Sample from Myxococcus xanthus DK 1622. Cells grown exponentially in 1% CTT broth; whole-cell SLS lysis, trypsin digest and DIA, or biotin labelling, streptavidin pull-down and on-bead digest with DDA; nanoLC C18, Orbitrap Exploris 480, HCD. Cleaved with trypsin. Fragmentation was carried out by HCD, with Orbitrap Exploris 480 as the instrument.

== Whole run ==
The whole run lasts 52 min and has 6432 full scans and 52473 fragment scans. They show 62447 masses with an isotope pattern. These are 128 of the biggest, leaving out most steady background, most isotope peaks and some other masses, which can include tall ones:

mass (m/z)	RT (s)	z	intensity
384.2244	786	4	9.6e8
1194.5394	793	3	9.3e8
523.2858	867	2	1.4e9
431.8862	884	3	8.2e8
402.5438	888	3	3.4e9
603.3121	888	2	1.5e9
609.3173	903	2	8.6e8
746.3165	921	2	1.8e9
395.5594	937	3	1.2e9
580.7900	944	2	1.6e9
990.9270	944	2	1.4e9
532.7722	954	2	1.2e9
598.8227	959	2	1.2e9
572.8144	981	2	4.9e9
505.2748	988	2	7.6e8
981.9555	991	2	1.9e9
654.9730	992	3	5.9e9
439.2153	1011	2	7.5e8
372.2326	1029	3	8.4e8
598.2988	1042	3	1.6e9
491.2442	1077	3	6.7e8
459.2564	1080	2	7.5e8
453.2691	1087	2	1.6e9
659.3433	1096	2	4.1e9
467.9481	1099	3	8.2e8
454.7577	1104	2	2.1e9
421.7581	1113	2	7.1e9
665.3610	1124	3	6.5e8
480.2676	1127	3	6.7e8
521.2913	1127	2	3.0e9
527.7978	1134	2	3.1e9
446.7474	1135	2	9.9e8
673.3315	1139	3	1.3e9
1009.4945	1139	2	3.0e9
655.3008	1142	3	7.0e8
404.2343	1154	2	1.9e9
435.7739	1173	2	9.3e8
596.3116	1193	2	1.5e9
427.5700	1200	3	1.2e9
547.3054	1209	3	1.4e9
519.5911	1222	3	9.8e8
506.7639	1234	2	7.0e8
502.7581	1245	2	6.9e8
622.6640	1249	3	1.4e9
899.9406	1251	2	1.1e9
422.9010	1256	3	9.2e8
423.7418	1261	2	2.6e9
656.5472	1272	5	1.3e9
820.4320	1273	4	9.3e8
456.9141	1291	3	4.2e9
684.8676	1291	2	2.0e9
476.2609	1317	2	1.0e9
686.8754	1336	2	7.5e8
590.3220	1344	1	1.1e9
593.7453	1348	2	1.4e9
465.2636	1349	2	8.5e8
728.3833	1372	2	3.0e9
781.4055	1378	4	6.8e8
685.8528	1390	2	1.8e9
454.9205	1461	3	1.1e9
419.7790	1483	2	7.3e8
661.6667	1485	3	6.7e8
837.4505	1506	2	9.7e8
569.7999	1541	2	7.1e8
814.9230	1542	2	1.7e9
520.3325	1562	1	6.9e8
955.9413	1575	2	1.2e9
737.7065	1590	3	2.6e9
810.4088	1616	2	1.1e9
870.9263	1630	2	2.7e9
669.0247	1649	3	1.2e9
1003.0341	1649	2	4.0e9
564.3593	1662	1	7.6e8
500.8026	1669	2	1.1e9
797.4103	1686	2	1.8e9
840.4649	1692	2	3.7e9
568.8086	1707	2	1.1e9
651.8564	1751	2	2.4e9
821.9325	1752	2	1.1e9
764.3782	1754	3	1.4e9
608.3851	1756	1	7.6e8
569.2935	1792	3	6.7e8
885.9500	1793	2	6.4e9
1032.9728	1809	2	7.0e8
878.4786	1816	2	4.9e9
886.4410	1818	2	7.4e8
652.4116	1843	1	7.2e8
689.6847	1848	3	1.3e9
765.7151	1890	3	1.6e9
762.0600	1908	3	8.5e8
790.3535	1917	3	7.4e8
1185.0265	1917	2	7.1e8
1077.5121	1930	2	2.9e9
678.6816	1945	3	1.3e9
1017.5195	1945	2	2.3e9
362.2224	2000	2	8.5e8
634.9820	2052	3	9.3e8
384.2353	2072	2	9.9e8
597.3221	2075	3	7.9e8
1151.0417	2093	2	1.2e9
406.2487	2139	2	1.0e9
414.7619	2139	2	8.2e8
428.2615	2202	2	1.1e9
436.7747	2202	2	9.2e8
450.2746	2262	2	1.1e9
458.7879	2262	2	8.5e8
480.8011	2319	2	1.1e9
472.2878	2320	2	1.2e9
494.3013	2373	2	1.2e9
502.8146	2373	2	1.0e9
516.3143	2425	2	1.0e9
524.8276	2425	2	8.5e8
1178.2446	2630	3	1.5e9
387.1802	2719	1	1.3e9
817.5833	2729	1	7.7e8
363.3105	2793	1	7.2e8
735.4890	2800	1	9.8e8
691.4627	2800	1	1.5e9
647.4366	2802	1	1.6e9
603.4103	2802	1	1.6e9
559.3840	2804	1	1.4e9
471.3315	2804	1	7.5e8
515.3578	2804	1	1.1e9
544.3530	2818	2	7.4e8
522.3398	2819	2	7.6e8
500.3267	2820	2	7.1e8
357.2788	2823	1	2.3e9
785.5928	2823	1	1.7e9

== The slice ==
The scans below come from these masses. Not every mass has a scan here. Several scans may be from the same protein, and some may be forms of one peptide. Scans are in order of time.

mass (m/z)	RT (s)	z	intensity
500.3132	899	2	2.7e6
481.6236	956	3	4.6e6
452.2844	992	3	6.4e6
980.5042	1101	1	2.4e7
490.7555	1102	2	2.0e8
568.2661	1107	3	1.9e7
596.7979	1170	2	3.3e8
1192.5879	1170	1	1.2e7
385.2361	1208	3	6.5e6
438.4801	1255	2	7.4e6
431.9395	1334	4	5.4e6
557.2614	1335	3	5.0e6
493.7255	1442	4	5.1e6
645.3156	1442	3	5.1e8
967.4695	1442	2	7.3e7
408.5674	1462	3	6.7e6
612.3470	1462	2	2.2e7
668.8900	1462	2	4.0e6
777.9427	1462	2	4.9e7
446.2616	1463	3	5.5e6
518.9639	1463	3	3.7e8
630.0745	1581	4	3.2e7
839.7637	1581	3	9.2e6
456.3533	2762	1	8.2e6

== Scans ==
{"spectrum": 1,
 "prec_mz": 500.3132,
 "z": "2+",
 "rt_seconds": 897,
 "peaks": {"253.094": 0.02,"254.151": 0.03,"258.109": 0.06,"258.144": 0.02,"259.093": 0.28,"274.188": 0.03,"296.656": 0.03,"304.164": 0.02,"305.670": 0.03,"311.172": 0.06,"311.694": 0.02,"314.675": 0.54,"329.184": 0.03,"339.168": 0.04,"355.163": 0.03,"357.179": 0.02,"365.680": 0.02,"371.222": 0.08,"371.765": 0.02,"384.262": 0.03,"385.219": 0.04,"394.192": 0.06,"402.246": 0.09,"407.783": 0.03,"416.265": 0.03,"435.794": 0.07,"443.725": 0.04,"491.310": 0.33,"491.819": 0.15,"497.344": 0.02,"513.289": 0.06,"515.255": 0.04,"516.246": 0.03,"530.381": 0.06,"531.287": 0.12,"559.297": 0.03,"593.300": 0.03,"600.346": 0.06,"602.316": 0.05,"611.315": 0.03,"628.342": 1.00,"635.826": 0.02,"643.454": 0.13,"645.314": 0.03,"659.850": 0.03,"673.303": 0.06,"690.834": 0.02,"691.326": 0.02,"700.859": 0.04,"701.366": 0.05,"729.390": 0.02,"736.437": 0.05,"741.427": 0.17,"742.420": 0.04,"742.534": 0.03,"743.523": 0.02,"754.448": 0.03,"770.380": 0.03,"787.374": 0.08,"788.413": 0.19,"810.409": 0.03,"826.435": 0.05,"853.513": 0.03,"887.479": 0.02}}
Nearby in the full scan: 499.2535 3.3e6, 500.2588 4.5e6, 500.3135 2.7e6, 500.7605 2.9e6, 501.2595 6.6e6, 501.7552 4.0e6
Annotated peaks: y6 at 643.454, y7++ +V at 371.765, y9++ +GA at 435.794, b3 +EGA at 258.109, b4 +V at 357.179, b8 at 754.448, b9 +V at 853.513, y4-H2O at 384.262, b4-H2O at 339.168, b8-H2O at 736.437, a4 at 329.184, precursor-H2O++ at 491.310
Peptide call: EGAVLKGVVK
Probability correct: 99%
Next best: -

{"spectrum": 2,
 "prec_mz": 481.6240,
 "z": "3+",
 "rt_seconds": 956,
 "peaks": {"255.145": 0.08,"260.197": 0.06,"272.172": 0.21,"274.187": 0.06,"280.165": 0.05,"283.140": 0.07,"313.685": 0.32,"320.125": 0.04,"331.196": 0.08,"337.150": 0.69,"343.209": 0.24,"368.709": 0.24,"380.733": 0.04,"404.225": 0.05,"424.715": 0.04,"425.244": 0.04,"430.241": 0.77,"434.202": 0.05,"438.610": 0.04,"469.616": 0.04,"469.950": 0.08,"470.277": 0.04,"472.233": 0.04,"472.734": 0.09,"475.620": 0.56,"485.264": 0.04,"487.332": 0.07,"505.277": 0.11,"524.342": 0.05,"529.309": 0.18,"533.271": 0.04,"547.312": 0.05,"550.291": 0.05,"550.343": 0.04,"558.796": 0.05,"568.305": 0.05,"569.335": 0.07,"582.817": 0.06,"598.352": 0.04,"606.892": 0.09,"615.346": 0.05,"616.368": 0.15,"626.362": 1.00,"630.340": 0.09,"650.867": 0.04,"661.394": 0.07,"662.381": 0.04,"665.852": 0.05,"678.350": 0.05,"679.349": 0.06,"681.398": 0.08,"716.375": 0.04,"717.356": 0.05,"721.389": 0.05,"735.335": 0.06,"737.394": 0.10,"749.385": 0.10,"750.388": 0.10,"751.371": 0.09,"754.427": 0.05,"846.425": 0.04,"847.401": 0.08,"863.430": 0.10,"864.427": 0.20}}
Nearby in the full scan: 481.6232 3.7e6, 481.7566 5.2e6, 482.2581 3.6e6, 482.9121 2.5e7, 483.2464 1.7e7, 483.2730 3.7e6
Annotated peaks: y2 +LK at 260.197, y5 +GAV at 487.332, y6 +E at 616.368, y10++ at 550.343, y11++ +L at 606.892, y12+++ +T at 438.610, y6-H2O at 598.352, b5-H2O at 568.305, b6-H2O at 681.398, precursor-H2O+++ at 475.620
Peptide call: ETLKNLKEGAVLK
Probability correct: 90%
Next best: -

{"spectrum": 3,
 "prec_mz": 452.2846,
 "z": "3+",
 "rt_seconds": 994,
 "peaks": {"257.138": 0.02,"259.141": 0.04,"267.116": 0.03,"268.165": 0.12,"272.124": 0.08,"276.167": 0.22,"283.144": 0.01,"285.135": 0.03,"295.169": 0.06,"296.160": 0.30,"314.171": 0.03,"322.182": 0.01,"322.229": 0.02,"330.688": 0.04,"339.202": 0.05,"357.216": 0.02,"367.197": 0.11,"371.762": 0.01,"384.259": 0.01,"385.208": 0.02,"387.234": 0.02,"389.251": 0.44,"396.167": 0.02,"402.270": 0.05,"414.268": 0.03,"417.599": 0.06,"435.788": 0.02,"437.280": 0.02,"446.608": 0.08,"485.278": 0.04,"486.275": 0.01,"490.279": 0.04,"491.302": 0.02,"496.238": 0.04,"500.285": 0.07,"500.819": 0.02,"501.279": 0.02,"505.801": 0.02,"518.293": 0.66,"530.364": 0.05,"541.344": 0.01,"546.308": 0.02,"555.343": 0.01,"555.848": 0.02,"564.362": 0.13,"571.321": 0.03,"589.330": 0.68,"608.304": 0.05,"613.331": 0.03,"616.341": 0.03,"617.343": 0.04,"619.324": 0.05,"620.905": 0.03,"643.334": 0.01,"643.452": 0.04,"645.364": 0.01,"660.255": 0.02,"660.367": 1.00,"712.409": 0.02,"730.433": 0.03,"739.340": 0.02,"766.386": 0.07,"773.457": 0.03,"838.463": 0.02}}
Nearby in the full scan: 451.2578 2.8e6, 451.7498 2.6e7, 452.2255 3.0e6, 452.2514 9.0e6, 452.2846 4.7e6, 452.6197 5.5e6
Compared with scan 1, the neutral mass is about 355.22 Da heavier. Shared peaks include scan 1's y6, y7++ and y9++. Shifted by that mass: that scan's b3 to 613.331 (b6 here), b4 to 712.409 (b7 here).
Annotated peaks: y4 at 402.270, y5 +K at 530.364, y6 +L at 643.452, y6++ at 322.229, y7++ +V at 371.762, y9++ +GA at 435.788, y11++ +KE at 564.362, y12++ +L at 620.905, y12+++ at 414.268, b4 at 485.278, b6 +GA at 613.331, b7 +V at 712.409, b10++ +LKG at 505.801, b11++ +V at 555.343, y4-H2O at 384.259, y10-H2O++ at 491.302, y11-NH3++ at 555.848, b3-NH3 at 339.202, precursor-NH3+++ at 446.608
Peptide call: NLKEGAVLKGVVK
Probability correct: 90%
Next best: -
Further peaks fit a co-eluting peptide: ELAAEITR, 2+, precursor 451.75. Ions: y2 at 276.167, b3 at 314.171, b4 at 385.208, y3 at 389.251, y4 at 518.293, y5 at 589.330, y6 at 660.367, y7 at 773.457

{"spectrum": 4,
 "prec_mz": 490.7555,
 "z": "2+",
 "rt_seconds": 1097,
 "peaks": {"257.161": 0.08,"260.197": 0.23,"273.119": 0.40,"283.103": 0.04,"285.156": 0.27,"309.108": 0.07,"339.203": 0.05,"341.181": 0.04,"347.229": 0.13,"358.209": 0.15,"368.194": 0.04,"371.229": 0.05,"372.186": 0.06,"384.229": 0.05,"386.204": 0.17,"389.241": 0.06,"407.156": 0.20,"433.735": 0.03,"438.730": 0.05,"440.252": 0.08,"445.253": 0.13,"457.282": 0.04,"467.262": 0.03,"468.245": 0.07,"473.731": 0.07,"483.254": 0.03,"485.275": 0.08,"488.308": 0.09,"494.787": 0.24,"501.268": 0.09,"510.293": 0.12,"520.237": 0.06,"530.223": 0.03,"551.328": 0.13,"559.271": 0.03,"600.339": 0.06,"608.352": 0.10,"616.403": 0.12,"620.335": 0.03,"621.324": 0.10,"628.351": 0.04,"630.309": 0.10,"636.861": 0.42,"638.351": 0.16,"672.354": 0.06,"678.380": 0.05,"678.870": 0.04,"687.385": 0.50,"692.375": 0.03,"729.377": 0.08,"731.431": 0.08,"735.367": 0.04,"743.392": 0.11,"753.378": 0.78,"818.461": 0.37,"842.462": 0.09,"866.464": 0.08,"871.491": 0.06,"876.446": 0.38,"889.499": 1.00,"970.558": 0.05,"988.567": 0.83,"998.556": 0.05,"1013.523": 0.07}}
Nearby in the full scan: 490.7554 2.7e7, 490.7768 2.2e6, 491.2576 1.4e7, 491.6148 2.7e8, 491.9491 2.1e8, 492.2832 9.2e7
Annotated peaks: y3 +ISK at 347.229, y4 +Y at 510.293, y5 +Q at 638.351, y6 +D at 753.378, y7 +L at 866.464, y7++ at 433.735, y5-H2O at 620.335, y5-NH3 at 621.324, y6-H2O at 735.367
Peptide call: NLDQYISK
Probability correct: 98%
Next best: -
Further peaks fit a co-eluting peptide: VTGNIVASDKVELK, 3+, precursor 491.61. Ions: y2 at 260.197, b4 at 372.186, y3 at 389.241, b5 at 485.275, y4 at 488.308, y5 at 616.403, y6 at 731.431, y7 at 818.461, y8 at 889.499, y9 at 988.567

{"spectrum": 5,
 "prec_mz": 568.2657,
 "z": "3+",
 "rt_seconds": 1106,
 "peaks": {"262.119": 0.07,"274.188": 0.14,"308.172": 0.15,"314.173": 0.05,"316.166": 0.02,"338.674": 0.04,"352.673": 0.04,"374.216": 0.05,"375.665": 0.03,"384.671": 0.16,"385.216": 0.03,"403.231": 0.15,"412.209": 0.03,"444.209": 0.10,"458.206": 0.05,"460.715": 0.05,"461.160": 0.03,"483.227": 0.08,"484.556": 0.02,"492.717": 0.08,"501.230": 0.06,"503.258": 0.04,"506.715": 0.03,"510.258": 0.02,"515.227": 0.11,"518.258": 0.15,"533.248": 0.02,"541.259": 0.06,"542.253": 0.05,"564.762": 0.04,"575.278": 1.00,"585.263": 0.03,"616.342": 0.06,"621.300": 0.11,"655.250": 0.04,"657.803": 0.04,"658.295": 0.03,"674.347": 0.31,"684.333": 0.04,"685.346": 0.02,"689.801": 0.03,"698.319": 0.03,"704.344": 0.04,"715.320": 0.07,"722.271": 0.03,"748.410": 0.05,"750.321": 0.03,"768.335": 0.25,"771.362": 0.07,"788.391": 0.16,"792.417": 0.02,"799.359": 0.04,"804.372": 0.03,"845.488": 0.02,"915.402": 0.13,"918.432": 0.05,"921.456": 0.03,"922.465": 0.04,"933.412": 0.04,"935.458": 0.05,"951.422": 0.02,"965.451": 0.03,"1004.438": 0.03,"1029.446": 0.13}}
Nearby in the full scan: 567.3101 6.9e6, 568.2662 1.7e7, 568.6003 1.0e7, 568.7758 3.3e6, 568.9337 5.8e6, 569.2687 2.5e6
Annotated peaks: y2 +VR at 274.188, y3 +E at 403.231, y4 +D at 518.258, y5 +G at 575.278, y6 +V at 674.347, y7 +N at 788.391, y8 +F at 935.458, y12++ at 698.319, b3 +IGH at 308.172, b6 +PSE at 621.300, b7 +M[+15.9949] at 768.335, b7++ at 384.671, b8 +F at 915.402, b8++ at 458.206, b9 +N at 1029.446, b9++ at 515.227, b10++ +V at 564.762, y3-H2O at 385.216, y4-NH3 at 501.230, y7-NH3 at 771.362, y8-NH3 at 918.432, y12-NH3++ at 689.801, b7-H2O at 750.321, b7-H2O++ at 375.665, b9-CH4SO at 965.451, b9-NH3++ at 506.715, int. FN at 262.119
Peptide call: IGHPSEM[+15.9949]FNVGDEVR
Probability correct: 99%
Next best: -

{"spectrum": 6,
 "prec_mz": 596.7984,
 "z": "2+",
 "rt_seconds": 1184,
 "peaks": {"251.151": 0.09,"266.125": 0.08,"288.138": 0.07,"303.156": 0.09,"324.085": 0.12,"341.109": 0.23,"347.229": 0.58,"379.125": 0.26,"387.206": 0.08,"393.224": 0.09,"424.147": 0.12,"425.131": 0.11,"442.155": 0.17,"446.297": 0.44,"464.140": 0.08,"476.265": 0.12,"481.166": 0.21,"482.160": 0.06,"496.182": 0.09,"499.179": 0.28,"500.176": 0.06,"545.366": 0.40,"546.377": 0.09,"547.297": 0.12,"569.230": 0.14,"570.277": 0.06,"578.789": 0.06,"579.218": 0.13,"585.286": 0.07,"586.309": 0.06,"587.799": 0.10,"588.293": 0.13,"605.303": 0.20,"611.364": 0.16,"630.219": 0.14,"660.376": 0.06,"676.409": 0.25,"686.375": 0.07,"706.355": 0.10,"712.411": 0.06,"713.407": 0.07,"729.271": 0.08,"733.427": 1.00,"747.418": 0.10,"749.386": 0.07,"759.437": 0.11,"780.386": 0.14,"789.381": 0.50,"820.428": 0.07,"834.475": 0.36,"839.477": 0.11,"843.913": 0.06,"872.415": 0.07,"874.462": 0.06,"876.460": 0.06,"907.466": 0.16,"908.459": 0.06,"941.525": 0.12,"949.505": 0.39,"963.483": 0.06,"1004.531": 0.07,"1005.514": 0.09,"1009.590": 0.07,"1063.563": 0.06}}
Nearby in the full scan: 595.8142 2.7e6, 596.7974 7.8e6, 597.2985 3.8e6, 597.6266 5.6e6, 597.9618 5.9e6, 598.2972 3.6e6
Annotated peaks: y3 +LSK at 347.229, y4 +V at 446.297, y5 +V at 545.366, y6 +M at 676.409, y7 +G at 733.427, y8 +T at 834.475, y9 +D at 949.505, b3-H2O at 341.109, b4-H2O at 442.155, b5-H2O at 499.179, b6-H2O at 630.219, int. GMV at 288.138, int. GMVV at 387.206
Peptide call: ENDTGMVVLSK
Probability correct: 99%
Next best: -

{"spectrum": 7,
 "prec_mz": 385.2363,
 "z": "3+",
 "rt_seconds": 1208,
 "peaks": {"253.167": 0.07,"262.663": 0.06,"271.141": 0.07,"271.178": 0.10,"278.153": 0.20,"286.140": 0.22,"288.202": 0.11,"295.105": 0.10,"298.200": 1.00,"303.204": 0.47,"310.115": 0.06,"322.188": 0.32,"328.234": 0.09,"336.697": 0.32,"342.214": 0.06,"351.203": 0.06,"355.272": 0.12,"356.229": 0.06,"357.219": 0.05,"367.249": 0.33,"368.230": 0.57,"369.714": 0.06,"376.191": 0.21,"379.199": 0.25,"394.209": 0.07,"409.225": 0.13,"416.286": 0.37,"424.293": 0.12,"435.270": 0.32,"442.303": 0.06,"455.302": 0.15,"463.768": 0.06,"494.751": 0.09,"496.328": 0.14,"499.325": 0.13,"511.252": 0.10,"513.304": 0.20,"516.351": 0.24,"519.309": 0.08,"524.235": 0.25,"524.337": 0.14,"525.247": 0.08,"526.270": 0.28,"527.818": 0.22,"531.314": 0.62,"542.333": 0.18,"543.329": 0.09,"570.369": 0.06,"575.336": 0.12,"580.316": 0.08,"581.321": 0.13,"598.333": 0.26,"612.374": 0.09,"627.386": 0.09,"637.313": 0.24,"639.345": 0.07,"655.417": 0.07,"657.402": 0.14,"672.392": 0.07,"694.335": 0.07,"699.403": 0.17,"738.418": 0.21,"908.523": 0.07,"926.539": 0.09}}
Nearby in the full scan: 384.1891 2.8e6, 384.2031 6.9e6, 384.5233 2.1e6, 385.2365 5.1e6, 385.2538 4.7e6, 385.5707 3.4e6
Annotated peaks: y3 +GVK at 303.204, y4 +I at 416.286, y5 +D[-18.0106] at 513.304, y6 +V at 612.374, y7 +S at 699.403, y10 +GGL at 926.539, y10++ at 463.768, y11++ +K at 527.818, b4 at 342.214, b5 +L at 455.302, b6 +S at 542.333, b8 +VD[-18.0106] at 738.418, b8++ at 369.714, b10 +IG at 908.523, y11-NH3++ at 519.309, b6-H2O++ at 262.663, int. KGGL at 356.229
Peptide call: VKGGLSVD[-18.0106]IGVK
Probability correct: 50%
Next best: VKGGLS[-18.0106]VDIGVK - 25%; none of these - 25%
Same sequence; the site is what is uncertain.

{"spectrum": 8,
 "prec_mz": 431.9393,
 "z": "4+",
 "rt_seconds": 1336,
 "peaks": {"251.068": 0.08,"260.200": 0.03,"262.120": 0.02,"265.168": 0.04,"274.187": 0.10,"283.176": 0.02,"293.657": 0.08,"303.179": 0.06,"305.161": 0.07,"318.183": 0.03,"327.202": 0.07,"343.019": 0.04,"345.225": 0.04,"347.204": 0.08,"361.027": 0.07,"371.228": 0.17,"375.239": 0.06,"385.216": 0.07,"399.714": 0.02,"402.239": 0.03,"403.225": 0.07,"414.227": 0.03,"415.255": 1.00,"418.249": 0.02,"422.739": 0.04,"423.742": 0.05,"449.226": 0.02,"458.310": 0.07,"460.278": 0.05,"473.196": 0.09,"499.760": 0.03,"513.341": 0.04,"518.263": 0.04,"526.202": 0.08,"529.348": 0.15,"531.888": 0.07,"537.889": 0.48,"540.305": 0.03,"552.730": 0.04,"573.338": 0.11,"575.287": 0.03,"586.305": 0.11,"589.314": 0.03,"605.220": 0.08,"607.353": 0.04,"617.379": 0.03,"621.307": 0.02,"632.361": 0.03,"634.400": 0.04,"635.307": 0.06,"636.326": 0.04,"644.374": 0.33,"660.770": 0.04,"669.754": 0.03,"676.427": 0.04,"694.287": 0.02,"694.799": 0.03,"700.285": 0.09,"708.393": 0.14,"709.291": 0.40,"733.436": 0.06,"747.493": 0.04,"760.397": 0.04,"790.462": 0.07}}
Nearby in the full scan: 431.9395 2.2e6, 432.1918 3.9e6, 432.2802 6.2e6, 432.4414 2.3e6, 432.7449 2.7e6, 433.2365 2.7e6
Annotated peaks: -
Peptide call: none found

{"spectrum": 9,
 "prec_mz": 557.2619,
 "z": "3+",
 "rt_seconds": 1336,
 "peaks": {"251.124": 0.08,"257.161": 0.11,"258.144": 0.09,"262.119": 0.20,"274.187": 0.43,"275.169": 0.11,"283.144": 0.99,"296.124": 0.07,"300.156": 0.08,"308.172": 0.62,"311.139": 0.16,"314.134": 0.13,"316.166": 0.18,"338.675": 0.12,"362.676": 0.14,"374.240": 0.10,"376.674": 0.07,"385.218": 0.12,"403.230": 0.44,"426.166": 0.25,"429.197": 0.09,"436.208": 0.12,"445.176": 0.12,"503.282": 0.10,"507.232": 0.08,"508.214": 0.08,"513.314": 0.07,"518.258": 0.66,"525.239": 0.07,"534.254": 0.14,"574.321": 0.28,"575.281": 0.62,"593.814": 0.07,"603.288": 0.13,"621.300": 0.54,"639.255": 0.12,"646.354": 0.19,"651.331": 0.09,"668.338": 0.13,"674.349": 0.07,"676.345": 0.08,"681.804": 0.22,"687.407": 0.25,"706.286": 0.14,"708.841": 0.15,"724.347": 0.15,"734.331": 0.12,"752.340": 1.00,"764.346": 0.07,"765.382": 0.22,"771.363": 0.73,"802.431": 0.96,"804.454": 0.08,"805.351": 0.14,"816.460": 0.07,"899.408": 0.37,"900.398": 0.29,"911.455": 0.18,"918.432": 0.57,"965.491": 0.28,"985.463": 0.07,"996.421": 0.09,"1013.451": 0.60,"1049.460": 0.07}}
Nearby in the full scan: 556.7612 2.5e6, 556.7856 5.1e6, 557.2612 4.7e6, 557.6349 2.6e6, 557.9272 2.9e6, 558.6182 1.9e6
Against scan 5, the neutral mass is about 33.01 Da lighter. Shared peaks include that scan's b3, b6, y2, y3, y4, y5 and y6. Shifted by that mass, divided by the ion's charge: scan 5's b9 to 996.421, y12++ to 681.804.
Annotated peaks: y2 +VR at 274.187, y3 +E at 403.230, y4 +D at 518.258, y5 +G at 575.281, y6 +V at 674.349, y7 +N[-17.0265] at 771.363, y8 +F at 918.432, y9++ +M at 525.239, y12++ +PSE at 681.804, b3 +IGH at 308.172, b6 +PSE at 621.300, b7 +M at 752.340, b7++ at 376.674, b8 +F at 899.408, b9 +N[-17.0265] at 996.421, y2-NH3 at 257.161, y3-H2O at 385.218, b6-H2O at 603.288, b7-H2O at 734.331, a7 at 724.347, int. PSE-H2O at 296.124, int. PSE at 314.134, int. PSEM at 445.176
Peptide call: IGHPSEMFN[-17.0265]VGDEVR
Probability correct: 70%
Next best: none of these - 30%

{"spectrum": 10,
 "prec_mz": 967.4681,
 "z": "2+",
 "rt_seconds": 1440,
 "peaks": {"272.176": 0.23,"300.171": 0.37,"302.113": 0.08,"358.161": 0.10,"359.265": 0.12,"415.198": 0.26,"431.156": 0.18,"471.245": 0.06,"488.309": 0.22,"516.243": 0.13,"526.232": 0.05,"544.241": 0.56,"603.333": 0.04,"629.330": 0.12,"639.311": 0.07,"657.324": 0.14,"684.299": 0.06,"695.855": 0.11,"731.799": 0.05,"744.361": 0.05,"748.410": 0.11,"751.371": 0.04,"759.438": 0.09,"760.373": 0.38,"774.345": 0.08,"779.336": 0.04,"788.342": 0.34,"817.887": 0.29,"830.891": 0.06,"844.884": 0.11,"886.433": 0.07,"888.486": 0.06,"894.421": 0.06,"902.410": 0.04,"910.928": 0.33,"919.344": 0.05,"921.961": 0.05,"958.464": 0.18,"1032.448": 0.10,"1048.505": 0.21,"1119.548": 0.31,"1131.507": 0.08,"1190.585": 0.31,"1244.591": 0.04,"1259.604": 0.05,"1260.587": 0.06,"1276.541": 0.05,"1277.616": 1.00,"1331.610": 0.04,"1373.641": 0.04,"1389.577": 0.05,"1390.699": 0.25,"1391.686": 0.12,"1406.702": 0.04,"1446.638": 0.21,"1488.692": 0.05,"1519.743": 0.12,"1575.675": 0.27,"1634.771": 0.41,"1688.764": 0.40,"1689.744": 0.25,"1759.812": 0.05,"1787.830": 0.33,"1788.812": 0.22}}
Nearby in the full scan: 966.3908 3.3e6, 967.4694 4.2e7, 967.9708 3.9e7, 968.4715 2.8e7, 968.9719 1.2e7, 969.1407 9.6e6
Annotated peaks: y3 +IVK at 359.265, y4 +E at 488.309, y5 +D at 603.333, y6 +R at 759.438, y7 +E at 888.486, y8 +C[+57.0215] at 1048.505, y9 +A at 1119.548, y10 +A at 1190.585, y11 +S at 1277.616, y11++ at 639.311, y12 +I at 1390.699, y12++ at 695.855, y13 +E at 1519.743, y13++ at 760.373, y14 +D at 1634.771, y14++ at 817.887, y15++ +W at 910.928, b2 +IW at 300.171, b3 +D at 415.198, b4 +E at 544.241, b5 +I at 657.324, b6 +S at 744.361, b8 +AA at 886.433, b11 +C[+57.0215]ER at 1331.610, b12 +D at 1446.638, b13 +E at 1575.675, b13++ at 788.342, b14 +I at 1688.764, b14++ at 844.884, b15 +V at 1787.830, b15++ at 894.421, y8-NH3++ at 516.243, y11-H2O at 1259.604, y11-NH3 at 1260.587, y13-H2O++ at 751.371, y15-NH3++ at 902.410, b4-H2O at 526.232, b13-H2O++ at 779.336, a2 at 272.176, a5 at 629.330, precursor-H2O++ at 958.464, int. WD at 302.113, int. DEI at 358.161, int. WDE at 431.156
Peptide call: IWDEISAAC[+57.0215]ERDEIVK
Probability correct: 99%
Next best: -

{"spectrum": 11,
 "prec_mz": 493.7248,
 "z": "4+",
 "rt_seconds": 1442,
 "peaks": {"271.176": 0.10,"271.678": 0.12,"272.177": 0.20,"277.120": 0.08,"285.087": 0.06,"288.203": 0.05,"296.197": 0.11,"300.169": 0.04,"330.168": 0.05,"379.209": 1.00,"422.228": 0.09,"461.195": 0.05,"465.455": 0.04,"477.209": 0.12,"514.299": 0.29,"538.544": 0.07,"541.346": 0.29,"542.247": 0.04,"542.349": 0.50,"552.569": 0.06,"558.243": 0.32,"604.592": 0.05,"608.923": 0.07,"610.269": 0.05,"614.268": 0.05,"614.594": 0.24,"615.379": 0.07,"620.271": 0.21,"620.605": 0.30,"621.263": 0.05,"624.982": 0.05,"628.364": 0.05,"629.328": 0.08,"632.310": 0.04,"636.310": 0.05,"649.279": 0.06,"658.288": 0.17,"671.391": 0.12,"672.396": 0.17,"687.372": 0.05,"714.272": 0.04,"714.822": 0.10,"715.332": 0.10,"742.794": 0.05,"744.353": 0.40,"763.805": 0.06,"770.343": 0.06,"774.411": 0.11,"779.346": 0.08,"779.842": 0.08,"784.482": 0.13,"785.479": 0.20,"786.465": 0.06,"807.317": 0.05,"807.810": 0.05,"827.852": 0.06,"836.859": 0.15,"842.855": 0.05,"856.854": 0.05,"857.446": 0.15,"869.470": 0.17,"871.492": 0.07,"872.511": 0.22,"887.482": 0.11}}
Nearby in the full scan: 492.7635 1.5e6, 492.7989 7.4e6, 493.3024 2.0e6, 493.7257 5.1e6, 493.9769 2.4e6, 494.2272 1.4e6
Compared with scan 10, this peptide measures about 37.95 Da heavier. The peaks in common include scan 10's b2 and b6. Moved by the same mass, divided by the ion's charge: scan 10's b13++ to 807.317, y11++ to 658.288, y12++ to 714.822, y13++ to 779.346, y14++ to 836.859.
Annotated peaks: y11++ at 658.288, y12++ +I at 714.822, y13++ +E at 779.346, y14++ +D at 836.859, y14+++ at 558.243, y15+++ +W at 620.271, y15++++ at 465.455, b2 +IW at 300.169, b6 at 744.353, b12++ at 742.794, b13++ +E at 807.317, y11-H2O++ at 649.279, y13-H2O++ at 770.343, y14-H2O++ at 827.852, a2 at 272.177, int. EIS at 330.168, y15+++ M+1 at 620.605, y13++ M+1 at 779.842
Peptide call: IWDEISAAC[+57.0215]ERDEIVK + a calcium ion in place of two protons (+37.947 Da) (site open)
Probability correct: 90%
Next best: -

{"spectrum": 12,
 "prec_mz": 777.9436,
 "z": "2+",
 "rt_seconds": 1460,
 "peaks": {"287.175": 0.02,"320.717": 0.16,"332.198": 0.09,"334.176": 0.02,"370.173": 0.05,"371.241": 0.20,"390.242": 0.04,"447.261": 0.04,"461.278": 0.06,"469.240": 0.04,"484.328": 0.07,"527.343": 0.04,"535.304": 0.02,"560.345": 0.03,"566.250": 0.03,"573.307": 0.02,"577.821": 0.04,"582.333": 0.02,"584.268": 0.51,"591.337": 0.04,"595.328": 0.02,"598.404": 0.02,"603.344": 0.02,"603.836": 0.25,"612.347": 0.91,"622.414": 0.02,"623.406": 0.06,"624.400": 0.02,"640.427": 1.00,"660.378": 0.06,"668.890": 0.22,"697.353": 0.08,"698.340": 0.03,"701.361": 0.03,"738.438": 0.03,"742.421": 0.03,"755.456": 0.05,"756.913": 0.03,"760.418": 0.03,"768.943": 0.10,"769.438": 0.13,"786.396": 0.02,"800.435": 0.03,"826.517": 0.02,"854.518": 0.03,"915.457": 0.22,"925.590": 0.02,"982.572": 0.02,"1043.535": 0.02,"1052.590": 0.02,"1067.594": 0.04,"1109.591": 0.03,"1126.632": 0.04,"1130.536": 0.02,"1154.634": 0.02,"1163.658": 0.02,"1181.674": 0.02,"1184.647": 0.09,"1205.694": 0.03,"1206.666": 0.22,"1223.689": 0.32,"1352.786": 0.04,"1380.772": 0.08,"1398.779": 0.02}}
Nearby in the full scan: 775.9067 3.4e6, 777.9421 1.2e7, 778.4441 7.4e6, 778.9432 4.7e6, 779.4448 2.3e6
Annotated peaks: y3 +PVR at 371.241, y4 +R at 527.343, y5 +I at 640.427, y6 +D at 755.456, y7 +V at 854.518, y8 +Q at 982.572, y9++ +S at 535.304, y10 +G at 1126.632, y11 +P at 1223.689, y11++ at 612.347, y12++ +L at 668.890, y13++ +F at 742.421, b3 +AFL at 332.198, b6 +PGS at 573.307, b7 +Q at 701.361, b8 +V at 800.435, b9 +D at 915.457, b11 +IR at 1184.647, b13 +PV at 1380.772, y5-NH3 at 623.406, y6-NH3 at 738.438, y9-NH3 at 1052.590, y11-H2O at 1205.694, y11-NH3 at 1206.666, y11-H2O++ at 603.344, y11-NH3++ at 603.836, y12-NH3++ at 660.378, precursor-H2O++ at 768.943, precursor-NH3++ at 769.438, int. PGSQ at 370.173, int. PGSQV at 469.240, int. PGSQVD at 584.268
Peptide call: AFLPGSQVDIRPVR
Probability correct: 99%
Next best: -

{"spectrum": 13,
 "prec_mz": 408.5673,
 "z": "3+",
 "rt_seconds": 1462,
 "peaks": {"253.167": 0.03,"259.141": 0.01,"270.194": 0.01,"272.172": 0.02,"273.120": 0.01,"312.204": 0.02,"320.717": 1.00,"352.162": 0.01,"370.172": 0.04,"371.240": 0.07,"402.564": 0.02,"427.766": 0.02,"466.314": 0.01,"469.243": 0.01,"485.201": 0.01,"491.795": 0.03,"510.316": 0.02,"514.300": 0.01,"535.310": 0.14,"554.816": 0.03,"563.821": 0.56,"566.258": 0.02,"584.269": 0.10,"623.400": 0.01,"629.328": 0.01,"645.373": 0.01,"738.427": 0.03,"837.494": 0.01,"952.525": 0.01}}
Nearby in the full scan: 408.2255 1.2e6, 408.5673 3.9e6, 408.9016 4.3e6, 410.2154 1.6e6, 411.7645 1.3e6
Relative to scan 12, the neutral mass is about 331.19 Da lighter. The two peak together, so the shorter may have broken off the longer in the ion source. Recurring here: scan 12's y3 and y9++. Shifted by that mass: that scan's b7 to 370.172 (b4 here), b8 to 469.243 (b5 here), b9 to 584.269 (b6 here).
Annotated peaks: y3 +PVR at 371.240, y5++ +IR at 320.717, y7++ +VD at 427.766, y8++ +Q at 491.795, y9++ +S at 535.310, y10++ +G at 563.821, b4 at 370.172, b5 +V at 469.243, b6 +D at 584.269, y4-NH3 at 510.316, y5-NH3 at 623.400, y5-NH3++ at 312.204, y6-NH3 at 738.427, y7-NH3 at 837.494, y10-H2O++ at 554.816, b4-H2O at 352.162, b6-H2O at 566.258, precursor-H2O+++ at 402.564, int. IR at 270.194, int. GSQ at 273.120, int. IRPV at 466.314
Peptide call: PGSQVDIRPVR
Probability correct: 99%
Next best: -

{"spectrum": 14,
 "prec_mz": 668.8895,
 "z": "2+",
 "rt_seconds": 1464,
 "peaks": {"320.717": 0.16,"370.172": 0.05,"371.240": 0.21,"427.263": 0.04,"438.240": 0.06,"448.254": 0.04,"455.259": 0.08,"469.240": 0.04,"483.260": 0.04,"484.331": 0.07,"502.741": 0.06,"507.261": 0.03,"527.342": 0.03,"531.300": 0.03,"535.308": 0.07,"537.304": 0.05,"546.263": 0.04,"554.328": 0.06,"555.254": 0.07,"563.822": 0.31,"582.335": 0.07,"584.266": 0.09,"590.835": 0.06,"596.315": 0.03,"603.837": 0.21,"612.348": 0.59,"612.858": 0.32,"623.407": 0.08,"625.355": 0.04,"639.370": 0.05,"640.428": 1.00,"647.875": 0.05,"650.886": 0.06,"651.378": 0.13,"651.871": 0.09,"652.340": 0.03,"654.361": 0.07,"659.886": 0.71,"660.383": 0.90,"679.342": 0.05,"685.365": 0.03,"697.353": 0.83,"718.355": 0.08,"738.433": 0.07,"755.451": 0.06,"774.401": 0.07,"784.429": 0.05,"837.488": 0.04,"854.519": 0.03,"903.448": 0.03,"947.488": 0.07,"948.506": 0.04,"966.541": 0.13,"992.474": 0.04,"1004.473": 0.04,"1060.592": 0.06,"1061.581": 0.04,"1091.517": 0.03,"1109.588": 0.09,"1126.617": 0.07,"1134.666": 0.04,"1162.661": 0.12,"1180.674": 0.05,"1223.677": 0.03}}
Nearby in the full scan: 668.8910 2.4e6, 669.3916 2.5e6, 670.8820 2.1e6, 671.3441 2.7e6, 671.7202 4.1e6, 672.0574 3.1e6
Relative to scan 13, the neutral mass is about 113.08 Da heavier. The two peak together, so the shorter may have broken off the longer in the ion source. Recurring here: scan 13's y3, y9++ and y10++. Shifted by that mass: that scan's b4 to 483.260 (b5 here), b5 to 582.335 (b6 here), b6 to 697.353 (b7 here).
Annotated peaks: y3 +PVR at 371.240, y4 +R at 527.342, y5 +I at 640.428, y6 +D at 755.451, y7 +V at 854.519, y9++ +SQ at 535.308, y10 +G at 1126.617, y10++ at 563.822, y11 +P at 1223.677, y11++ at 612.348, b5 at 483.260, b6 +V at 582.335, b7 +D at 697.353, b9 +IR at 966.541, b11 +PV at 1162.661, y5-NH3 at 623.407, y6-NH3 at 738.433, y7-NH3 at 837.488, y10-NH3 at 1109.588, y11-NH3++ at 603.837, b7-H2O at 679.342, a5 at 455.259, a6 at 554.328, a11 at 1134.666, precursor-H2O++ at 659.886, precursor-NH3++ at 660.383, int. PGSQ at 370.172, int. PGSQV at 469.240, int. PGSQVD at 584.266
Peptide call: LPGSQVDIRPVR
Probability correct: 99%
Next best: -

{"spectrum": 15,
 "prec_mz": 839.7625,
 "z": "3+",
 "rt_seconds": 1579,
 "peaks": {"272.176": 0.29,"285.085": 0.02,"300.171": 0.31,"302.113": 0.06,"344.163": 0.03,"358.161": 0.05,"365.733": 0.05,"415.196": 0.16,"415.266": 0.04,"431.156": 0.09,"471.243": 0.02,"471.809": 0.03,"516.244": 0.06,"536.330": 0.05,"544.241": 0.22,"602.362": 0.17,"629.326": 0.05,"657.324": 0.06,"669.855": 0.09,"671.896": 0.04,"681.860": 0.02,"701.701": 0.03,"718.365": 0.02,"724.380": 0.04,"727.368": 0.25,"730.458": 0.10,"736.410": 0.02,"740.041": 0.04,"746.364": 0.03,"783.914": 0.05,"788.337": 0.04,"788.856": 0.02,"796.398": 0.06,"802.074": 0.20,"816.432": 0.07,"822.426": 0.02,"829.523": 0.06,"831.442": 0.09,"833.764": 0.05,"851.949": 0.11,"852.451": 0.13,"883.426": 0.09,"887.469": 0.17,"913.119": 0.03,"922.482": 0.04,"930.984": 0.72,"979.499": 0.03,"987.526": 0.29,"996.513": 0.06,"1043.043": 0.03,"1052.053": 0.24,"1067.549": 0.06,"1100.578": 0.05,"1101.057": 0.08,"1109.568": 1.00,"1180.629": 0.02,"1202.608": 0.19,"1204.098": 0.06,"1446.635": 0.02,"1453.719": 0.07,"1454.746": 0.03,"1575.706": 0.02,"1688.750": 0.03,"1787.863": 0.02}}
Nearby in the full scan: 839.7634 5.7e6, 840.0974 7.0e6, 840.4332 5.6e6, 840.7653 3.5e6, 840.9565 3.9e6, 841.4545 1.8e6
Compared with scan 10, this peptide measures about 583.34 Da heavier. Shared peaks include scan 10's b2, b3, b4, b5, b12, b13++ and b14. Shifted by that mass, divided by the ion's charge: that scan's y11++ to 930.984 (y17++ here), y12++ to 987.526 (y18++ here), y13++ to 1052.053 (y19++ here), y14++ to 1109.568 (y20++ here), y15++ to 1202.608 (y21++ here).
Annotated peaks: y6 at 602.362, y7 +K at 730.458, y7++ at 365.733, y8 +V at 829.523, y8++ at 415.266, y9++ +I at 471.809, y10++ +E at 536.330, y12++ +RD at 671.896, y13++ +E at 736.410, y14++ +C[+57.0215] at 816.432, y15++ +A at 851.949, y16++ +A at 887.469, y17++ +S at 930.984, y18++ +I at 987.526, y19++ +E at 1052.053, y19+++ at 701.701, y20++ +D at 1109.568, y20+++ at 740.041, y21++ +W at 1202.608, y21+++ at 802.074, b2 +IW at 300.171, b3 +D at 415.196, b4 +E at 544.241, b5 +I at 657.324, b12 at 1446.635, b13++ +E at 788.337, b14 +I at 1688.750, y19-H2O++ at 1043.043, y20-NH3++ at 1101.057, a2 at 272.176, a4 at 516.244, a5 at 629.326, precursor-H2O+++ at 833.764, int. WD at 302.113, int. DEI at 358.161, int. WDE at 431.156, y15++ M+1 at 852.451
Peptide call: IWDEISAAC[+57.0215]ERDEIVKGTIVGR
Probability correct: 99%
Next best: -

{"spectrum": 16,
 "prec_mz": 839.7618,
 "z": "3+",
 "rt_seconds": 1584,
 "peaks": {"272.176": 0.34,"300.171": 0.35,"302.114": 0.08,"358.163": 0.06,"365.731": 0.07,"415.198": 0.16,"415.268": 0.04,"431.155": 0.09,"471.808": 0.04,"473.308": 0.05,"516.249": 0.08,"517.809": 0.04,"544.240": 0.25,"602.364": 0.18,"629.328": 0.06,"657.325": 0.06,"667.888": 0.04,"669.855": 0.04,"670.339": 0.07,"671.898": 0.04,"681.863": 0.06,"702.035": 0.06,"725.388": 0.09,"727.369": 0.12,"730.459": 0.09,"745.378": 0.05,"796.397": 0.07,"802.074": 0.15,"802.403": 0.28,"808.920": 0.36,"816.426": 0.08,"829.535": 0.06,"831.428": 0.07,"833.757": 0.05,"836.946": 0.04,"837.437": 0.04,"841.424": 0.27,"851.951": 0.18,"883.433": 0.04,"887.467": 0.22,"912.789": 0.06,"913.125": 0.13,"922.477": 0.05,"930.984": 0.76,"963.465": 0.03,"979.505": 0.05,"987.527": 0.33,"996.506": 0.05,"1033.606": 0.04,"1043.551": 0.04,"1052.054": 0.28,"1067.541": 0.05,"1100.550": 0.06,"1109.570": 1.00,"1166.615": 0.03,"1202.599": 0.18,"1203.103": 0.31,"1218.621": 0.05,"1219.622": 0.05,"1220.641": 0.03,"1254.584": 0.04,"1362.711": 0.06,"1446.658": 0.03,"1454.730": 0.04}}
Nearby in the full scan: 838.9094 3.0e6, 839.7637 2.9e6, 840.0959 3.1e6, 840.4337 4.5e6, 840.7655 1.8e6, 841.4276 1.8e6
Same precursor as scan 15 and at about the same time. Shared peaks include scan 15's y15++, y16++, y17++, y18++, y19++, y20++, y21++ and y21+++.
Annotated peaks: y6 at 602.364, y7 +K at 730.459, y7++ at 365.731, y8 +V at 829.535, y8++ at 415.268, y9++ +I at 471.808, y12++ +RDE at 671.898, y14++ +C[+57.0215]E at 816.426, y15++ +A at 851.951, y16++ +A at 887.467, y17++ +S at 930.984, y18++ +I at 987.527, y19++ +E at 1052.054, y20++ +D at 1109.570, y21++ +W at 1202.599, y21+++ at 802.074, b2 +IW at 300.171, b3 +D at 415.198, b4 +E at 544.240, b5 +I at 657.325, y17-NH3++ at 922.477, y20-H2O++ at 1100.550, a2 at 272.176, a4 at 516.249, a5 at 629.328, precursor-H2O+++ at 833.757, int. WD at 302.114, int. DEI at 358.163, int. WDE at 431.155, y21+++ M+1 at 802.403, y21++ M+1 at 1203.103
Peptide call: IWDEISAAC[+57.0215]ERDEIVKGTIVGR
Probability correct: 99%
Next best: -

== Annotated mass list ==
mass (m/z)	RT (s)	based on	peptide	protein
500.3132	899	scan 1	EGAVLKGVVK	rpsA
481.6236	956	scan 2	ETLKNLKEGAVLK	rpsA
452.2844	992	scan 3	NLKEGAVLKGVVK	rpsA
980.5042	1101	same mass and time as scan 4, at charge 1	NLDQYISK	rpsA
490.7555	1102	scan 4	NLDQYISK	rpsA
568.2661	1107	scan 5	IGHPSEM[+15.9949]FNVGDEVR	rpsA
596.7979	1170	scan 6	ENDTGMVVLSK	rpsA
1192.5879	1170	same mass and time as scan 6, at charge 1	ENDTGMVVLSK	rpsA
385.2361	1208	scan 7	VKGGLSVD[-18.0106]IGVK (uncertain)	rpsA, if the peptide is right
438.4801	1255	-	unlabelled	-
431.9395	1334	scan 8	unlabelled	-
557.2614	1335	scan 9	IGHPSEMFN[-17.0265]VGDEVR (uncertain)	rpsA, if the peptide is right
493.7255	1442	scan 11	IWDEISAAC[+57.0215]ERDEIVK plus a calcium ion in place of two protons (+37.947 Da), site not determined	rpsA
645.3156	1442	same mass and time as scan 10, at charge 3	IWDEISAAC[+57.0215]ERDEIVK	rpsA
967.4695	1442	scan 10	IWDEISAAC[+57.0215]ERDEIVK	rpsA
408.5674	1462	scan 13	PGSQVDIRPVR	rpsA
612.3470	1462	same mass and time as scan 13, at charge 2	PGSQVDIRPVR	rpsA
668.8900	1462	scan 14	LPGSQVDIRPVR	rpsA
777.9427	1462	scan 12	AFLPGSQVDIRPVR	rpsA
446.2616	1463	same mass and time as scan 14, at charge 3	LPGSQVDIRPVR	rpsA
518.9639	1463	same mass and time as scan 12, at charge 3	AFLPGSQVDIRPVR	rpsA
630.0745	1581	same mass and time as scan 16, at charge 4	IWDEISAAC[+57.0215]ERDEIVKGTIVGR	rpsA
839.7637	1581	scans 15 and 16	IWDEISAAC[+57.0215]ERDEIVKGTIVGR	rpsA
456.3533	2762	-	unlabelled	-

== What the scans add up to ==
- Scans 1, 2, 3, 4, 5, 6, 10, 11, 12, 13, 14, 15 and 16: 11 peptides of Small ribosomal subunit protein bS1 (rpsA, Q1D5U8). These scans cover residues 93-103, 111-132, 145-166, 200-216 and 244-258 of its 570 residues. Scans 7 and 9 may belong here too.